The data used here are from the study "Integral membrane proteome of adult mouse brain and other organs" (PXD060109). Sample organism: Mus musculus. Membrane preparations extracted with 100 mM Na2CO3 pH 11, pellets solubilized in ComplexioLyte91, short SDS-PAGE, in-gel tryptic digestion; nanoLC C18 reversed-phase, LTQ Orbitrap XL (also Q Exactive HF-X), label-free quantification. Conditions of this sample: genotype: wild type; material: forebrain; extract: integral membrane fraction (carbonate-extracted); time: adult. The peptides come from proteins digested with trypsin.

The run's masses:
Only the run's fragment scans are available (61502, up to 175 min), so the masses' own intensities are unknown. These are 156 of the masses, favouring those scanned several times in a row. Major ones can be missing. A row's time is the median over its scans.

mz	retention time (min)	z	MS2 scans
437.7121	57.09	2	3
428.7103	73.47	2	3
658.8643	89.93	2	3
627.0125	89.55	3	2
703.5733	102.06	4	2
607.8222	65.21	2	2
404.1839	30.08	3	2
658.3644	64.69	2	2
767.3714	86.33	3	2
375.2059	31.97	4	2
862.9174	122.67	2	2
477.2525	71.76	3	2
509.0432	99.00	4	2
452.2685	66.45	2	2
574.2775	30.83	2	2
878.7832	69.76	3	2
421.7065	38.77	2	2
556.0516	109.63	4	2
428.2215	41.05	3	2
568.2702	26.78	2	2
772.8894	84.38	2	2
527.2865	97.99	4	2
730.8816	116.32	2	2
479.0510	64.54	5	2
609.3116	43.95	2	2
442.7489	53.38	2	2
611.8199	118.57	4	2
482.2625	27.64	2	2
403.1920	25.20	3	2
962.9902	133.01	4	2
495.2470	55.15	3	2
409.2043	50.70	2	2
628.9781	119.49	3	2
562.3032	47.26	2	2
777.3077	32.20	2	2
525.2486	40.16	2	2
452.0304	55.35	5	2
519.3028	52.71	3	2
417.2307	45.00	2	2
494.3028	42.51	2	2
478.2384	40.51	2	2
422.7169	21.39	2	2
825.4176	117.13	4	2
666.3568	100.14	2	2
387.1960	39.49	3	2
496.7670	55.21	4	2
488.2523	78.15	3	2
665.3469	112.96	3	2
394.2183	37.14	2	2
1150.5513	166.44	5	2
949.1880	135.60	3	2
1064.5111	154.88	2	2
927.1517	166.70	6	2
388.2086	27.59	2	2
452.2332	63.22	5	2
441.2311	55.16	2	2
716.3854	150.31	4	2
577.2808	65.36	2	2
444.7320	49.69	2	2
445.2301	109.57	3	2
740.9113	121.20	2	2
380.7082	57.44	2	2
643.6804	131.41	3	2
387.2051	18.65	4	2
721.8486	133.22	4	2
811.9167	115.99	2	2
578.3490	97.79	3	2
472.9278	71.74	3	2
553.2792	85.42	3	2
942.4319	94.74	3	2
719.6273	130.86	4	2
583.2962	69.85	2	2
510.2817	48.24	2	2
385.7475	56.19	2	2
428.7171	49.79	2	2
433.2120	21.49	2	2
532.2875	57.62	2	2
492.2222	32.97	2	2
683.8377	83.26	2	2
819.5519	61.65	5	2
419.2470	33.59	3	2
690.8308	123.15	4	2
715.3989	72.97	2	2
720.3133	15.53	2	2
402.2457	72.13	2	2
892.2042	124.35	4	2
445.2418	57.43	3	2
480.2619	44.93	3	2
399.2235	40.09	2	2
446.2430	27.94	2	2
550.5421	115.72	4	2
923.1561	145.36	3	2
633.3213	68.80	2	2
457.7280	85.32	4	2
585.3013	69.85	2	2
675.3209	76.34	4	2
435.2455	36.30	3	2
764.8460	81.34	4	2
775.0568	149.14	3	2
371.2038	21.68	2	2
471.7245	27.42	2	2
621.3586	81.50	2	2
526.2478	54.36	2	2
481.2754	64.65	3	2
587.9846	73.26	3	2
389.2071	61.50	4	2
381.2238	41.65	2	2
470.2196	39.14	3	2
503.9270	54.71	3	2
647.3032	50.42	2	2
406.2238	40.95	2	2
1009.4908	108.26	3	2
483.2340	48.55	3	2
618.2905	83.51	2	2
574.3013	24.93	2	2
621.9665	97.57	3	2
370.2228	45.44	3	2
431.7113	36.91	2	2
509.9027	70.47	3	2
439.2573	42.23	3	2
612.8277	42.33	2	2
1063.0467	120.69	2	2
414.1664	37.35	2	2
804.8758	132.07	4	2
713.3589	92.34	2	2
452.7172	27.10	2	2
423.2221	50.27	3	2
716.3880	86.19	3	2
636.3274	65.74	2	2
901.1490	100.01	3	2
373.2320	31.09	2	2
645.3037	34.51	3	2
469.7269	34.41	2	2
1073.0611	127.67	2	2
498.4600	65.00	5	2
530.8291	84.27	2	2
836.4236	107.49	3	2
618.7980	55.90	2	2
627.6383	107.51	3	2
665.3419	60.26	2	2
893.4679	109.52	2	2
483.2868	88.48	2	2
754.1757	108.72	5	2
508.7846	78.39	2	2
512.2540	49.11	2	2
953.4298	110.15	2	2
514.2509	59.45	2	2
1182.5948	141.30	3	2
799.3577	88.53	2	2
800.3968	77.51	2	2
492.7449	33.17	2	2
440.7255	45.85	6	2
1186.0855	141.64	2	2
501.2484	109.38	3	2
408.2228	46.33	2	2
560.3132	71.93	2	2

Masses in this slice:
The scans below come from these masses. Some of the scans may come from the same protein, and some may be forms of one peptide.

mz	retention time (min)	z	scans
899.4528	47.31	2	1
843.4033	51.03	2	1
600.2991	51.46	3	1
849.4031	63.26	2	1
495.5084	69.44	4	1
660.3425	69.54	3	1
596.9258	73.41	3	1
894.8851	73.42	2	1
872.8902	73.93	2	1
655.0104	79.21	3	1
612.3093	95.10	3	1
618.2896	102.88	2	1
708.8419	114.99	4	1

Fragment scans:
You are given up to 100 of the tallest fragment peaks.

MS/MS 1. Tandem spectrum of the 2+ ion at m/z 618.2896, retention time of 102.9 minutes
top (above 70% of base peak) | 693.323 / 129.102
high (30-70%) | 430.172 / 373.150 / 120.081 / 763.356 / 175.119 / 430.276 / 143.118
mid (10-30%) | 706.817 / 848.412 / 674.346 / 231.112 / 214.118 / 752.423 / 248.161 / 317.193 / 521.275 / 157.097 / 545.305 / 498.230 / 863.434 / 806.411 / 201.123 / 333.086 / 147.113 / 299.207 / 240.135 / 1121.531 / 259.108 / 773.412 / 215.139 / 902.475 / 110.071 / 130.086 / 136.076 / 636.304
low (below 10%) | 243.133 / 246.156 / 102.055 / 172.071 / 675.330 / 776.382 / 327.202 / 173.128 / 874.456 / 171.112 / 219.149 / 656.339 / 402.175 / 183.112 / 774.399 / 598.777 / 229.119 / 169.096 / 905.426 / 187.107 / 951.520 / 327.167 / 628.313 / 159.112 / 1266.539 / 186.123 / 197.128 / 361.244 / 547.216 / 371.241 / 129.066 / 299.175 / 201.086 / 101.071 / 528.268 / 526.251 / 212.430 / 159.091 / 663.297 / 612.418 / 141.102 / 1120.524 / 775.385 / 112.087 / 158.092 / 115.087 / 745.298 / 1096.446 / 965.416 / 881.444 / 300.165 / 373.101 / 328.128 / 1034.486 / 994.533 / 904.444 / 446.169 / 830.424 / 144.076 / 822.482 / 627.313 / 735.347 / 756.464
Assigned peaks: -
Putative peptide: none found

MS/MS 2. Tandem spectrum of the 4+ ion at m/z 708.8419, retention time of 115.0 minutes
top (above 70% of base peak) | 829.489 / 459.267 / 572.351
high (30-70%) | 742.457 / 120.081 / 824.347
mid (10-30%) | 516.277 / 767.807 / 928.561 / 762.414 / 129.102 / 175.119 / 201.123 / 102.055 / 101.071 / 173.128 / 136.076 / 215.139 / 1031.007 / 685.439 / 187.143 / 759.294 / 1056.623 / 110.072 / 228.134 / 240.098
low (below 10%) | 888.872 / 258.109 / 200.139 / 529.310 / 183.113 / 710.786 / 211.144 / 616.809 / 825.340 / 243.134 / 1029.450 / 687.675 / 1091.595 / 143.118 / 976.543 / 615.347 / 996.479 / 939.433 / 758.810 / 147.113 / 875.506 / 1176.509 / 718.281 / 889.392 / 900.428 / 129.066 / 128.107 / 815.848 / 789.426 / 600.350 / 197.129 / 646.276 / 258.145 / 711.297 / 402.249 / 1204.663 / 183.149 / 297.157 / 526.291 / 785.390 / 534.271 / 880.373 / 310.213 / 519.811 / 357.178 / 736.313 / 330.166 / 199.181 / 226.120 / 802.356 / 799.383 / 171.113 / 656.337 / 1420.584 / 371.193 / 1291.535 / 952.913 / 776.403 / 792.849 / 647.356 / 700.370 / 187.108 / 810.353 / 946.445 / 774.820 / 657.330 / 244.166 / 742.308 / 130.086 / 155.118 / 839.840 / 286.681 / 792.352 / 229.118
Assigned peaks:
mz,ion
175.119,y1+
402.249,y3+
459.267,y4+
572.351,y5+
286.681,y5++
685.439,y6+
742.457,y7+
829.489,y8+
928.561,y9+
1056.623,y10+
201.123,b2+
657.330,b6+
900.428,b8+
1029.450,b9+
1176.509,b10+
1291.535,b11+
646.276,b11++
1420.584,b12+
710.786,b12++
767.807,b13++
824.347,b14++
888.872,b15++
952.913,b16++
519.811,y10-H2O++
762.414,y14-H2O++
183.113,b2-H2O+
297.157,b3-H2O+
758.810,b13-H2O++
759.294,b13-NH3++
815.848,b14-NH3++
880.373,b15-NH3++
173.128,a2+
143.118,internal GI-CO
171.113,internal GI
187.108,internal VS
200.139,internal NL-CO
215.139,internal LE-CO
228.134,internal NL
240.098,internal EQ-H2O
243.134,internal LE
258.109,internal EQ
258.145,internal SGI
357.178,internal ENL
371.193,internal LEQ
101.071,imm(Q)
102.055,imm(E)
Putative peptide: VTNDARENEM(ox)DENLEQVSGIIGNLR
Posterior probability: 99%
Protein: Synaptosomal-associated protein 25 (Snap25, P60879)

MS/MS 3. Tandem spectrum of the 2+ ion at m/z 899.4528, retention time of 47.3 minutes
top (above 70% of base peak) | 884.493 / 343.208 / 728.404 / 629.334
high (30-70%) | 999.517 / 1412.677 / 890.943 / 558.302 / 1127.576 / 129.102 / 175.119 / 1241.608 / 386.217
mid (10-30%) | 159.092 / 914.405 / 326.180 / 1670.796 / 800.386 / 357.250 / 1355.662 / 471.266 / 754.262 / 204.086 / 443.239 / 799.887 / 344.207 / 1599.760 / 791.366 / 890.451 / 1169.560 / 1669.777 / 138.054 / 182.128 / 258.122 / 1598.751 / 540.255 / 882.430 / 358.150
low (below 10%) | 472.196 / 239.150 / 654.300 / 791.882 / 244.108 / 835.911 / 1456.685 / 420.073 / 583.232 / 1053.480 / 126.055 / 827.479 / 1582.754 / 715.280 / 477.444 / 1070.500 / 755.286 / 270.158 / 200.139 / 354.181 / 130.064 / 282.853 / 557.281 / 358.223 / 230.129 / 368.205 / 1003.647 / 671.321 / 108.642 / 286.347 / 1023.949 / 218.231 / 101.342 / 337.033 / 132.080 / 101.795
Assigned peaks:
mz,ion
175.119,y1+
343.208,y3+
471.266,y4+
558.302,y5+
629.334,y6+
728.404,y7+
827.479,y8+
884.493,y9+
999.517,y10+
1127.576,y11+
1241.608,y12+
1355.662,y13+
1412.677,y14+
1598.751,y15+
799.887,y15++
200.139,b2+
386.217,b3+
443.239,b4+
557.281,b5+
671.321,b6+
914.405,b8+
1070.500,b10+
1169.560,b11+
326.180,y3-NH3+
791.366,y15-NH3++
182.128,b2-H2O+
368.205,b3-H2O+
540.255,b5-NH3+
654.300,b6-NH3+
1053.480,b10-NH3+
358.223,a3+
890.451,precursor-H2O++
890.943,precursor-NH3++
230.129,internal AW-CO
244.108,internal WG
258.122,internal AW
358.150,internal WGN
472.196,internal WGNN
159.092,imm(W)
800.386,y15++ M+1
1599.760,y15+ M+1
Putative peptide: KAWGNNQDGVVASQPAR
Posterior probability: 99%
Protein: Synaptosomal-associated protein 25 (Snap25, P60879)

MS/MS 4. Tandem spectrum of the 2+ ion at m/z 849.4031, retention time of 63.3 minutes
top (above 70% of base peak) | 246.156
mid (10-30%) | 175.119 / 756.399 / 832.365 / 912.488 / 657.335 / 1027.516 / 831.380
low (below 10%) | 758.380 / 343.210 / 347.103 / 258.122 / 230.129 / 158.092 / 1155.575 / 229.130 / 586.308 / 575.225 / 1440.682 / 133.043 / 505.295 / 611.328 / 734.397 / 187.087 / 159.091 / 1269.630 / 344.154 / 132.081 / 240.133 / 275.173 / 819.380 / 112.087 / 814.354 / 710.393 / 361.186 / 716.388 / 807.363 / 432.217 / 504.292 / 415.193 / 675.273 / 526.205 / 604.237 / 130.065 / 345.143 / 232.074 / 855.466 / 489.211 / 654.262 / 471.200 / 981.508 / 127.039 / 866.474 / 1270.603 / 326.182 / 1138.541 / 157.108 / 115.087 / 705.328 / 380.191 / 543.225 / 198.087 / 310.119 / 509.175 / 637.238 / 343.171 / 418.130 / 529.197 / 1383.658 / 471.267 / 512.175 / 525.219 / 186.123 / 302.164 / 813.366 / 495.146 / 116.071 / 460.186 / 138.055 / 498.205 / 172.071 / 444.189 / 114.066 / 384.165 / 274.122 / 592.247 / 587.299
Compared with scan 3, this peptide measures about 100.10 Da lighter. The peaks in common include that scan's y1+, y3+ and y4+.
Assigned peaks:
mz,ion
175.119,y1+
246.156,y2+
343.210,y3+
471.267,y4+
657.335,y6+
756.399,y7+
855.466,y8+
912.488,y9+
1027.516,y10+
1155.575,y11+
1383.658,y13+
1440.682,y14+
258.122,b2+
543.225,b5+
157.108,y1-H2O+
158.092,y1-NH3+
229.130,y2-NH3+
326.182,y3-NH3+
1138.541,y11-NH3+
525.219,b5-H2O+
526.205,b5-NH3+
654.262,b6-NH3+
230.129,a2+
172.071,internal GN
112.087,imm(R-NH3)
159.091,imm(W)
Putative peptide: AWGNNQDGVVAS(fo)QPAR
Posterior probability: 90%
Protein: Synaptosomal-associated protein 25 (Snap25, P60879)

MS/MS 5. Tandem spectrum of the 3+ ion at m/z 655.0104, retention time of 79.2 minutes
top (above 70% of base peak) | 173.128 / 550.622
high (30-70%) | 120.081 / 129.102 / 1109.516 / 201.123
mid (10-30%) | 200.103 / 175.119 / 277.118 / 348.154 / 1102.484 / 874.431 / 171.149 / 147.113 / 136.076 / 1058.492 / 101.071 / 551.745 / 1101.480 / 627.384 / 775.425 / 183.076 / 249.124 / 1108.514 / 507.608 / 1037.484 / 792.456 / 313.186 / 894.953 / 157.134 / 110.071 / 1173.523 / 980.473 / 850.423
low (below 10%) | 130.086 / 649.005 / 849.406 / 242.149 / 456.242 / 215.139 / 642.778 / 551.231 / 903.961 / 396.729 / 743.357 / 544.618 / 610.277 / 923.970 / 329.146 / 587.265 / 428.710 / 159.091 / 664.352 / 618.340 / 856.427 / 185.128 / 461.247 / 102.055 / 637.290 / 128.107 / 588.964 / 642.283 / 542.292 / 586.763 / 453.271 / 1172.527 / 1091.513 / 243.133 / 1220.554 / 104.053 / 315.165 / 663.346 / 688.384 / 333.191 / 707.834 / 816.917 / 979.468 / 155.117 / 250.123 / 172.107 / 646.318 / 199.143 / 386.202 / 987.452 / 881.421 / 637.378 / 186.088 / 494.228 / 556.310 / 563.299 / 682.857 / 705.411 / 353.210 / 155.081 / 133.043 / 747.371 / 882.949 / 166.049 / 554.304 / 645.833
Assigned peaks:
mz,ion
175.119,y1+
705.411,y6+
353.210,y6++
792.456,y7+
396.729,y7++
453.271,y8++
554.304,y10++
618.340,y11++
682.857,y12++
550.622,y14+++
882.949,y15++
588.964,y15+++
199.143,b2+
856.427,b7+
428.710,b7++
987.452,b8+
494.228,b8++
1058.492,b9+
816.917,b15++
894.953,b16++
688.384,y6-NH3+
775.425,y7-NH3+
874.431,y15-NH3++
923.970,y16-NH3++
171.149,a2+
649.005,precursor-H2O+++
315.165,internal ISGG
101.071,imm(Q)
102.055,imm(E)
104.053,imm(M)
120.081,imm(F)
Putative peptide: VVDEREQMAISGGFIRR
Posterior probability: 99%
Protein: Synaptosomal-associated protein 25 (Snap25, P60879)

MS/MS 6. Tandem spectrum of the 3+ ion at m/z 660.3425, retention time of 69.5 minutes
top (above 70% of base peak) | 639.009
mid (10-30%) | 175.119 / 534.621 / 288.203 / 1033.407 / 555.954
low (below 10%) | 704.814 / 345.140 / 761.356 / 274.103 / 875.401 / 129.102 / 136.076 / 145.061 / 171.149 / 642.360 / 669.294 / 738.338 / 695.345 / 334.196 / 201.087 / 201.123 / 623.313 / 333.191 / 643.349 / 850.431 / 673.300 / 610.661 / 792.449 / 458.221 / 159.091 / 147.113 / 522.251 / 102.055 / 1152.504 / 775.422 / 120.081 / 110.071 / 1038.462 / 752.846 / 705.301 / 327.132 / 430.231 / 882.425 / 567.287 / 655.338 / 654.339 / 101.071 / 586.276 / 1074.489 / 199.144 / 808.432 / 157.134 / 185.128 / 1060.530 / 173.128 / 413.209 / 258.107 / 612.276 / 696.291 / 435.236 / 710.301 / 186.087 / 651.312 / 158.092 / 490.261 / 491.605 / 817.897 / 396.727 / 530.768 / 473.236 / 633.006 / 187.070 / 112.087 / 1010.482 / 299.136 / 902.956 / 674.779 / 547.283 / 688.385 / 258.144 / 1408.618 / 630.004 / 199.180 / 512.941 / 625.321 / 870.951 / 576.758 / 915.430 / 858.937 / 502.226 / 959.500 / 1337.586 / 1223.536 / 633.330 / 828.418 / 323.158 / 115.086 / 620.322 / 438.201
Against scan 5, this peptide measures about 16.00 Da heavier. The peaks in common include that scan's b2+, y1+, y7+ and y7++. Moved by the same mass, divided by the ion's charge: that scan's b8++ to 502.226, b9+ to 1074.489, b16++ to 902.956, y14+++ to 555.954.
Assigned peaks:
mz,ion
175.119,y1+
792.449,y7+
396.727,y7++
555.954,y14+++
199.144,b2+
502.226,b8++
1074.489,b9+
902.956,b16++
158.092,y1-NH3+
688.385,y6-NH3+
775.422,y7-NH3+
882.425,y15-NH3++
171.149,a2+
639.009,precursor-CH4SO+++
654.339,precursor-H2O+++
101.071,imm(Q)
102.055,imm(E)
112.087,imm(R-NH3)
120.081,imm(F)
Putative peptide: VVDEREQM(ox)AISGGFIRR
Posterior probability: 90%
Protein: Synaptosomal-associated protein 25 (Snap25, P60879)
Apparently also in the isolation window: SGEAIIANANYHDTSPYR, charge 3, m/z 660.31; its peaks: b2+ 145.061, b3+ 274.103, b4+ 345.140, y3+ 435.236, b5+ 458.221, y5+ 623.313, y6+ 738.338, y7+ 875.401, y8+ 1038.462, y9+ 1152.504, y10+ 1223.536, y11+ 1337.586, y12+ 1408.618

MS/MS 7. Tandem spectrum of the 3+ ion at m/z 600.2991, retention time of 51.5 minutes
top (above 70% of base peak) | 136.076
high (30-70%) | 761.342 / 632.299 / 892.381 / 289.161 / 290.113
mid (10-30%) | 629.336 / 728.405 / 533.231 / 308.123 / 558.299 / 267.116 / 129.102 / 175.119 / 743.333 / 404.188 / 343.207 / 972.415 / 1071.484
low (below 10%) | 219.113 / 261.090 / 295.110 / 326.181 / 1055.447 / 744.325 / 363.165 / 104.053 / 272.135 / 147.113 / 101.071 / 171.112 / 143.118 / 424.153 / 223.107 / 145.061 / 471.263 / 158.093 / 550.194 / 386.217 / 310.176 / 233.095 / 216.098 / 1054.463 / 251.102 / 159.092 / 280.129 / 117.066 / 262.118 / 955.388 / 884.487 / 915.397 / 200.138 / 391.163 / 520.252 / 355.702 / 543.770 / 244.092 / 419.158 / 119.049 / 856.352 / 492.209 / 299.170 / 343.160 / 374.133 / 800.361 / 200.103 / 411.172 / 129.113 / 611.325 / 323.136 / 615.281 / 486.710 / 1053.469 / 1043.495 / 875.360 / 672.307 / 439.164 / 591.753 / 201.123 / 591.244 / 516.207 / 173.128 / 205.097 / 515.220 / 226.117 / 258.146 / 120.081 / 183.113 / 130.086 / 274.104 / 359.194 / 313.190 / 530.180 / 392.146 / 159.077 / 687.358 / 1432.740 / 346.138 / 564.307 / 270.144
Relative to scan 3, this peptide measures about 0.98 Da heavier. Recurring here: that scan's b3+, y1+, y3+, y4+, y5+, y6+, y7+ and y9+. Shifted by that mass: scan 3's b6+ to 672.307, b8+ to 915.397, b10+ to 1071.484.
Assigned peaks:
mz,ion
175.119,y1+
343.207,y3+
471.263,y4+
558.299,y5+
629.336,y6+
728.405,y7+
884.487,y9+
200.138,b2+
386.217,b3+
672.307,b6+
800.361,b7+
915.397,b8+
972.415,b9+
486.710,b9++
1071.484,b10+
158.093,y1-NH3+
326.181,y3-NH3+
611.325,y6-H2O+
355.702,y7-H2O++
183.113,b2-NH3+
270.144,b5-H2O++
955.388,b9-NH3+
1053.469,b10-H2O+
1054.463,b10-NH3+
101.071,imm(Q)
129.113,imm(R)
159.092,imm(W)
Putative peptide: KAWGNN(deam)QDGVVASQPAR
Posterior probability: 55%
Runners-up: KAWGN(deam)NQDGVVASQPAR, probability 40%
Positional isomers that this scan does not fully resolve.
Protein: Synaptosomal-associated protein 25 (Snap25, P60879)

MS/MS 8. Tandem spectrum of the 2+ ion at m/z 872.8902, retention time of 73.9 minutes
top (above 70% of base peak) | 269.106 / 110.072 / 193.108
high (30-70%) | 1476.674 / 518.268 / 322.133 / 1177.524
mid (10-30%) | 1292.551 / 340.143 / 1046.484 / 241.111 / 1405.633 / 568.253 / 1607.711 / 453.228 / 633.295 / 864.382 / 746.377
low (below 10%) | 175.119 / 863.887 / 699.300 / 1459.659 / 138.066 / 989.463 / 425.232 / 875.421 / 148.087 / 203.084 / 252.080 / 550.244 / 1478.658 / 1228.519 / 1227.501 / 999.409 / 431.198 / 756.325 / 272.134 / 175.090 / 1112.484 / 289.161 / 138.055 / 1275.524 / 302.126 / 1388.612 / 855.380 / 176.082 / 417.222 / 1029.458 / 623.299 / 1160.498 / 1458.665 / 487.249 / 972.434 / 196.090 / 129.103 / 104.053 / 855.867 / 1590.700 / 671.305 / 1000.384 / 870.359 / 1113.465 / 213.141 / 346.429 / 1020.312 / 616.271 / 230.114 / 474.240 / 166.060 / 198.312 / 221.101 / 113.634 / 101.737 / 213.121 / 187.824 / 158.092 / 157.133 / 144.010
Assigned peaks:
mz,ion
175.119,y1+
289.161,y2+
417.222,y3+
518.268,y4+
633.295,y5+
746.377,y6+
875.421,y7+
989.463,y8+
1046.484,y9+
1177.524,y10+
1292.551,y11+
1405.633,y12+
1476.674,y13+
1607.711,y14+
269.106,b2+
340.143,b3+
453.228,b4+
568.253,b5+
699.300,b6+
870.359,b8+
999.409,b9+
1112.484,b10+
1227.501,b11+
158.092,y1-NH3+
272.134,y2-NH3+
616.271,y5-NH3+
972.434,y8-NH3+
1029.458,y9-NH3+
1160.498,y10-NH3+
1275.524,y11-NH3+
1388.612,y12-NH3+
1458.665,y13-H2O+
1459.659,y13-NH3+
1590.700,y14-NH3+
322.133,b3-H2O+
550.244,b5-H2O+
241.111,a2+
425.232,a4+
863.887,precursor-H2O++
864.382,precursor-NH3++
175.090,internal MA-CO
203.084,internal MA
230.114,internal TQ
431.198,internal MALD
104.053,imm(M)
110.072,imm(H)
Putative peptide: HMALDMGNEIDTQNR
Posterior probability: 99%
Protein: Synaptosomal-associated protein 25 (Snap25, P60879)

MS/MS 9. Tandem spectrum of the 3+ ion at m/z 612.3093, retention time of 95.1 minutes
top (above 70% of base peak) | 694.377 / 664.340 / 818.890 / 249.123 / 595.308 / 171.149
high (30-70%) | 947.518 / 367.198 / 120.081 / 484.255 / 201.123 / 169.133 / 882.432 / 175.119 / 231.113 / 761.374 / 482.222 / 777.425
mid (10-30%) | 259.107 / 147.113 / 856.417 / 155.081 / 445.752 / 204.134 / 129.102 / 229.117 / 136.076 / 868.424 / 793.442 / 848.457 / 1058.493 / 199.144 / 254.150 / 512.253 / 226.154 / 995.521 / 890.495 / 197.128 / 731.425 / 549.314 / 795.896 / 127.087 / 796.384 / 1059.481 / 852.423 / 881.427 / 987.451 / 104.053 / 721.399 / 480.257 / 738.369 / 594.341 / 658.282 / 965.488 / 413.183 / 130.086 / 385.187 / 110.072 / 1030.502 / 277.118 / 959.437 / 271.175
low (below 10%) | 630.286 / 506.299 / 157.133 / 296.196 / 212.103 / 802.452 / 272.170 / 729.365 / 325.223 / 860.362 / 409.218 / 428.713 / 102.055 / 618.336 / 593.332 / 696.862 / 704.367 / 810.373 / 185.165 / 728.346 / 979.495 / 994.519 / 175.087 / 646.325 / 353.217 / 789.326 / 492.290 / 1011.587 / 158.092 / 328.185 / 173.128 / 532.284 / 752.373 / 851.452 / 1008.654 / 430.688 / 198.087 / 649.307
Relative to scan 5, the neutral mass is about 128.10 Da lighter. Shared peaks include scan 5's b2+, b7+, b7++, b8+, b9+ and y1+. Moved by the same mass, divided by the ion's charge: scan 5's y7+ to 664.340 (y6+ here), y15++ to 818.890 (y14++ here).
Assigned peaks:
mz,ion
175.119,y1+
492.290,y4+
549.314,y5+
664.340,y6+
777.425,y7+
848.457,y8+
979.495,y9+
696.862,y12++
761.374,y13++
818.890,y14++
868.424,y15++
199.144,b2+
856.417,b7+
428.713,b7++
987.451,b8+
1058.493,b9+
158.092,y1-NH3+
271.175,y2-NH3+
532.284,y5-NH3+
646.325,y6-H2O+
752.373,y13-H2O++
810.373,y14-NH3++
171.149,a2+
1030.502,a9+
102.055,imm(E)
104.053,imm(M)
120.081,imm(F)
Putative peptide: VVDEREQMAIS(fo)GGFIR
Posterior probability: 90%
Protein: Synaptosomal-associated protein 25 (Snap25, P60879)

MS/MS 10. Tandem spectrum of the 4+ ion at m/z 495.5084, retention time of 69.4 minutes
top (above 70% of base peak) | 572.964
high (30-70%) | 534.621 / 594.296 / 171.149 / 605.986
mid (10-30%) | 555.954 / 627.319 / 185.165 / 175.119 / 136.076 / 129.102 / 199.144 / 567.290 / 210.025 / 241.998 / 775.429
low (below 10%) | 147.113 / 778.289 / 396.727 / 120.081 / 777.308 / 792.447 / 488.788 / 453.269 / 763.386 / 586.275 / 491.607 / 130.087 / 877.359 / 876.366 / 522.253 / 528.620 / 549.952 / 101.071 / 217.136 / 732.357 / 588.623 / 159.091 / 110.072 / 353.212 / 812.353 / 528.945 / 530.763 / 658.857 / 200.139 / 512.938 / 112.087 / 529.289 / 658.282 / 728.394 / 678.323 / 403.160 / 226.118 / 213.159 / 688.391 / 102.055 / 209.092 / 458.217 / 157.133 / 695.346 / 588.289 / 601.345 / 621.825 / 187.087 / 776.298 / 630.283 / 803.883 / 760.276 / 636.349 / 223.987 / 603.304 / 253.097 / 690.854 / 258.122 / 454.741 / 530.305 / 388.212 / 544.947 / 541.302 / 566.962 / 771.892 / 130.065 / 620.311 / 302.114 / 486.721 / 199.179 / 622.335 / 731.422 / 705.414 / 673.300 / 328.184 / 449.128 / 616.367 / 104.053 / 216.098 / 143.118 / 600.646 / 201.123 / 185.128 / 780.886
Same neutral mass as scan 6, in a different charge state and at about the same time. The peaks in common include that scan's b2+, y1+, y7+, y7++ and y14+++.
Assigned peaks:
mz,ion
175.119,y1+
705.414,y6+
353.212,y6++
792.447,y7+
396.727,y7++
453.269,y8++
488.788,y9++
690.854,y12++
512.938,y13+++
555.954,y14+++
627.319,y16+++
199.144,b2+
594.296,b10++
688.391,y6-NH3+
775.429,y7-NH3+
388.212,y7-NH3++
658.857,y12-CH4SO++
171.149,a2+
101.071,imm(Q)
102.055,imm(E)
104.053,imm(M)
112.087,imm(R-NH3)
120.081,imm(F)
Putative peptide: VVDEREQM(ox)AISGGFIRR
Posterior probability: 99%
Protein: Synaptosomal-associated protein 25 (Snap25, P60879)

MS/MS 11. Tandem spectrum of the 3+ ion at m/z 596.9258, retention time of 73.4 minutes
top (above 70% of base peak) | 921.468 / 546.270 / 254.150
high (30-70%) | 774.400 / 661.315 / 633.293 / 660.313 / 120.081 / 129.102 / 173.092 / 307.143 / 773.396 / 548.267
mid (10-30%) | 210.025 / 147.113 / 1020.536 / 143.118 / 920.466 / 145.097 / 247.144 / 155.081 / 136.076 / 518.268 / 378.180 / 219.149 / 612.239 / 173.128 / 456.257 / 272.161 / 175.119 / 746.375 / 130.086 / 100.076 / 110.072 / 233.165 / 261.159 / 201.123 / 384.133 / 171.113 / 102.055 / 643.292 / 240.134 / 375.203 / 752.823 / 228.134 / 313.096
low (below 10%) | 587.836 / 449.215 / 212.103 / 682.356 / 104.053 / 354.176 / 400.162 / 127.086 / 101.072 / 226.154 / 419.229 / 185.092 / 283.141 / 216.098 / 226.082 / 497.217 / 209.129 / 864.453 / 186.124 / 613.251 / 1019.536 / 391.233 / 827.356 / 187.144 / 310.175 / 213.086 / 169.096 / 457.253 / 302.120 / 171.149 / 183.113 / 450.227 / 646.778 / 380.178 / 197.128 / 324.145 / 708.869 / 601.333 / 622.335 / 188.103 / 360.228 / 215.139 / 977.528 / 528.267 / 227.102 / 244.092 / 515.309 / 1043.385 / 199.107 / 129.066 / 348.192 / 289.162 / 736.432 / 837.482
Assigned peaks:
mz,ion
175.119,y1+
289.162,y2+
518.268,y4+
633.293,y5+
746.375,y6+
646.778,y11++
313.096,b2+
384.133,b3+
497.217,b4+
612.239,b5+
1043.385,b9+
101.072,imm(Q)
102.055,imm(E)
104.053,imm(M)
110.072,imm(H)
Putative peptide: (fo)-HM(ox)ALDMGNEIDTQNR
Posterior probability: 35%
Protein: Synaptosomal-associated protein 25 (Snap25, P60879), if the peptide is right

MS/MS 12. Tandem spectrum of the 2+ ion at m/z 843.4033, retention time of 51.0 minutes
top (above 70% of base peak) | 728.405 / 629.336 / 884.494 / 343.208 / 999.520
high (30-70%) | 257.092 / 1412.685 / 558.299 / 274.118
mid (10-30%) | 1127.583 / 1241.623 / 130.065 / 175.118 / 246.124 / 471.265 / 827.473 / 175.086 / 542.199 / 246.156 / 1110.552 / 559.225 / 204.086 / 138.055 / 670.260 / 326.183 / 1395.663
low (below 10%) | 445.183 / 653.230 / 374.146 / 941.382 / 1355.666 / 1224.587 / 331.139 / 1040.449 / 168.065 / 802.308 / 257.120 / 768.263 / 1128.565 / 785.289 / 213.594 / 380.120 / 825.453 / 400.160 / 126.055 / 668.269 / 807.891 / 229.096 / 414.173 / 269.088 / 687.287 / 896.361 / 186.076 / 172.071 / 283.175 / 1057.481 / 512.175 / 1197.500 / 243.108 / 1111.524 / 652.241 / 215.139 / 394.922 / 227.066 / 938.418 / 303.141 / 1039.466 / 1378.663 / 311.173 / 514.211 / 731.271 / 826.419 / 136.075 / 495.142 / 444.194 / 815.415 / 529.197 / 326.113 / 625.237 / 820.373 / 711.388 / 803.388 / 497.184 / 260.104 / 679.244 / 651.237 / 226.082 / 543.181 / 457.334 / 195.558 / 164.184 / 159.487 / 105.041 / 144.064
Compared with scan 4, this peptide measures about 12.00 Da lighter. Recurring here: that scan's y1+, y2+, y3+ and y4+.
Assigned peaks:
mz,ion
175.118,y1+
246.156,y2+
343.208,y3+
471.265,y4+
558.299,y5+
629.336,y6+
728.405,y7+
827.473,y8+
884.494,y9+
999.520,y10+
1127.583,y11+
1241.623,y12+
1355.666,y13+
1412.685,y14+
807.891,y15++
274.118,b2+
331.139,b3+
445.183,b4+
559.225,b5+
687.287,b6+
802.308,b7+
326.183,y3-NH3+
1110.552,y11-NH3+
1224.587,y12-NH3+
1395.663,y14-NH3+
542.199,b5-NH3+
670.260,b6-NH3+
785.289,b7-NH3+
941.382,b9-NH3+
1039.466,b10-H2O+
1040.449,b10-NH3+
246.124,a2+
172.071,internal GN
243.108,internal NQ
260.104,internal W(ox)G
374.146,internal W(ox)GN
414.173,internal GNNQ
Putative peptide: AW(ox)GNNQDGVVASQPAR
Posterior probability: 90%
Protein: Synaptosomal-associated protein 25 (Snap25, P60879)

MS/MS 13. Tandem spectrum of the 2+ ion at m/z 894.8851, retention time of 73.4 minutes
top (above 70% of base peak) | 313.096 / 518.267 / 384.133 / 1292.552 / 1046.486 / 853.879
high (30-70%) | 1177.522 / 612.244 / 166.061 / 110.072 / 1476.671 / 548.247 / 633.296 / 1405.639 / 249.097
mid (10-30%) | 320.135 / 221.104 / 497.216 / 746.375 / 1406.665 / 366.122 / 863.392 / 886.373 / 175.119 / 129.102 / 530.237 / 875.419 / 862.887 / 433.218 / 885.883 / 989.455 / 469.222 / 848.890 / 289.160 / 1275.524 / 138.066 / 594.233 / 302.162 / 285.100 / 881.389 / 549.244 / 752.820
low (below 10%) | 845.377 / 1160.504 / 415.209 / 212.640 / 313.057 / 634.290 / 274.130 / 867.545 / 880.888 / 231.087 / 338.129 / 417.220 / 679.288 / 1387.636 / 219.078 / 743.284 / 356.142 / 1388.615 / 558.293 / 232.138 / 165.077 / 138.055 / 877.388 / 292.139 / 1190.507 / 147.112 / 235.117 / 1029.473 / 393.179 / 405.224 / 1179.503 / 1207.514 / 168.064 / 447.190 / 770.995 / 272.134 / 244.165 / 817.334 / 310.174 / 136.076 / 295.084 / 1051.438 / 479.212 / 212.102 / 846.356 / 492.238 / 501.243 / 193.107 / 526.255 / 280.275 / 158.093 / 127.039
Compared with scan 8, the neutral mass is about 43.99 Da heavier. Shared peaks include that scan's y6+, y7+, y8+, y9+, y10+, y11+, y12+ and y13+. Moved by the same mass: scan 8's b2+ to 313.096, b3+ to 384.133, b4+ to 497.216, b5+ to 612.244, b6+ to 743.284.
Assigned peaks:
mz,ion
175.119,y1+
289.160,y2+
417.220,y3+
518.267,y4+
633.296,y5+
746.375,y6+
875.419,y7+
989.455,y8+
1046.486,y9+
1177.522,y10+
1292.552,y11+
1405.639,y12+
1476.671,y13+
166.061,b1+
313.096,b2+
384.133,b3+
497.216,b4+
612.244,b5+
743.284,b6+
158.093,y1-NH3+
272.134,y2-NH3+
501.243,y4-NH3+
1160.504,y10-NH3+
1275.524,y11-NH3+
1387.636,y12-H2O+
1388.615,y12-NH3+
249.097,b2-CH4SO+
295.084,b2-H2O+
320.135,b3-CH4SO+
366.122,b3-H2O+
433.218,b4-CH4SO+
479.212,b4-H2O+
548.247,b5-CH4SO+
594.233,b5-H2O+
679.288,b6-CH4SO+
138.066,a1+
285.100,a2+
356.142,a3+
469.222,a4+
862.887,precursor-CH4SO++
885.883,precursor-H2O++
886.373,precursor-NH3++
219.078,internal M(ox)A
447.190,internal M(ox)ALD
110.072,imm(H)
863.392,precursor-CH4SO++ M+1
Putative peptide: (fo)-HM(ox)ALDMGNEIDTQNR
Posterior probability: 90%
Protein: Synaptosomal-associated protein 25 (Snap25, P60879)

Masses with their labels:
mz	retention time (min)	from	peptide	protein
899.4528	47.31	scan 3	KAWGNNQDGVVASQPAR	Snap25
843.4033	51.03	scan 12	AW(ox)GNNQDGVVASQPAR	Snap25
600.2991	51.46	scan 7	KAWGNN(deam)QDGVVASQPAR (site uncertain)	Snap25
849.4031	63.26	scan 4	AWGNNQDGVVAS(fo)QPAR	Snap25
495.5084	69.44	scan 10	VVDEREQM(ox)AISGGFIRR	Snap25
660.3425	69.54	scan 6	VVDEREQM(ox)AISGGFIRR	Snap25
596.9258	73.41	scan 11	(fo)-HM(ox)ALDMGNEIDTQNR (only a guess)	Snap25, if the peptide is right
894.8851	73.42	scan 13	(fo)-HM(ox)ALDMGNEIDTQNR	Snap25
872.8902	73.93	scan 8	HMALDMGNEIDTQNR	Snap25
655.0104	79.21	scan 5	VVDEREQMAISGGFIRR	Snap25
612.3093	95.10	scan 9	VVDEREQMAIS(fo)GGFIR	Snap25
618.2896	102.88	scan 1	unlabelled	-
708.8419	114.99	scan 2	VTNDARENEM(ox)DENLEQVSGIIGNLR	Snap25

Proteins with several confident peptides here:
- Scans 2, 3, 4, 5, 6, 7, 8, 9, 10, 12 and 13: 6 peptides of Synaptosomal-associated protein 25 (Snap25, P60879). These scans cover residues 103-176 of its 206 residues. Scan 11 may belong here too.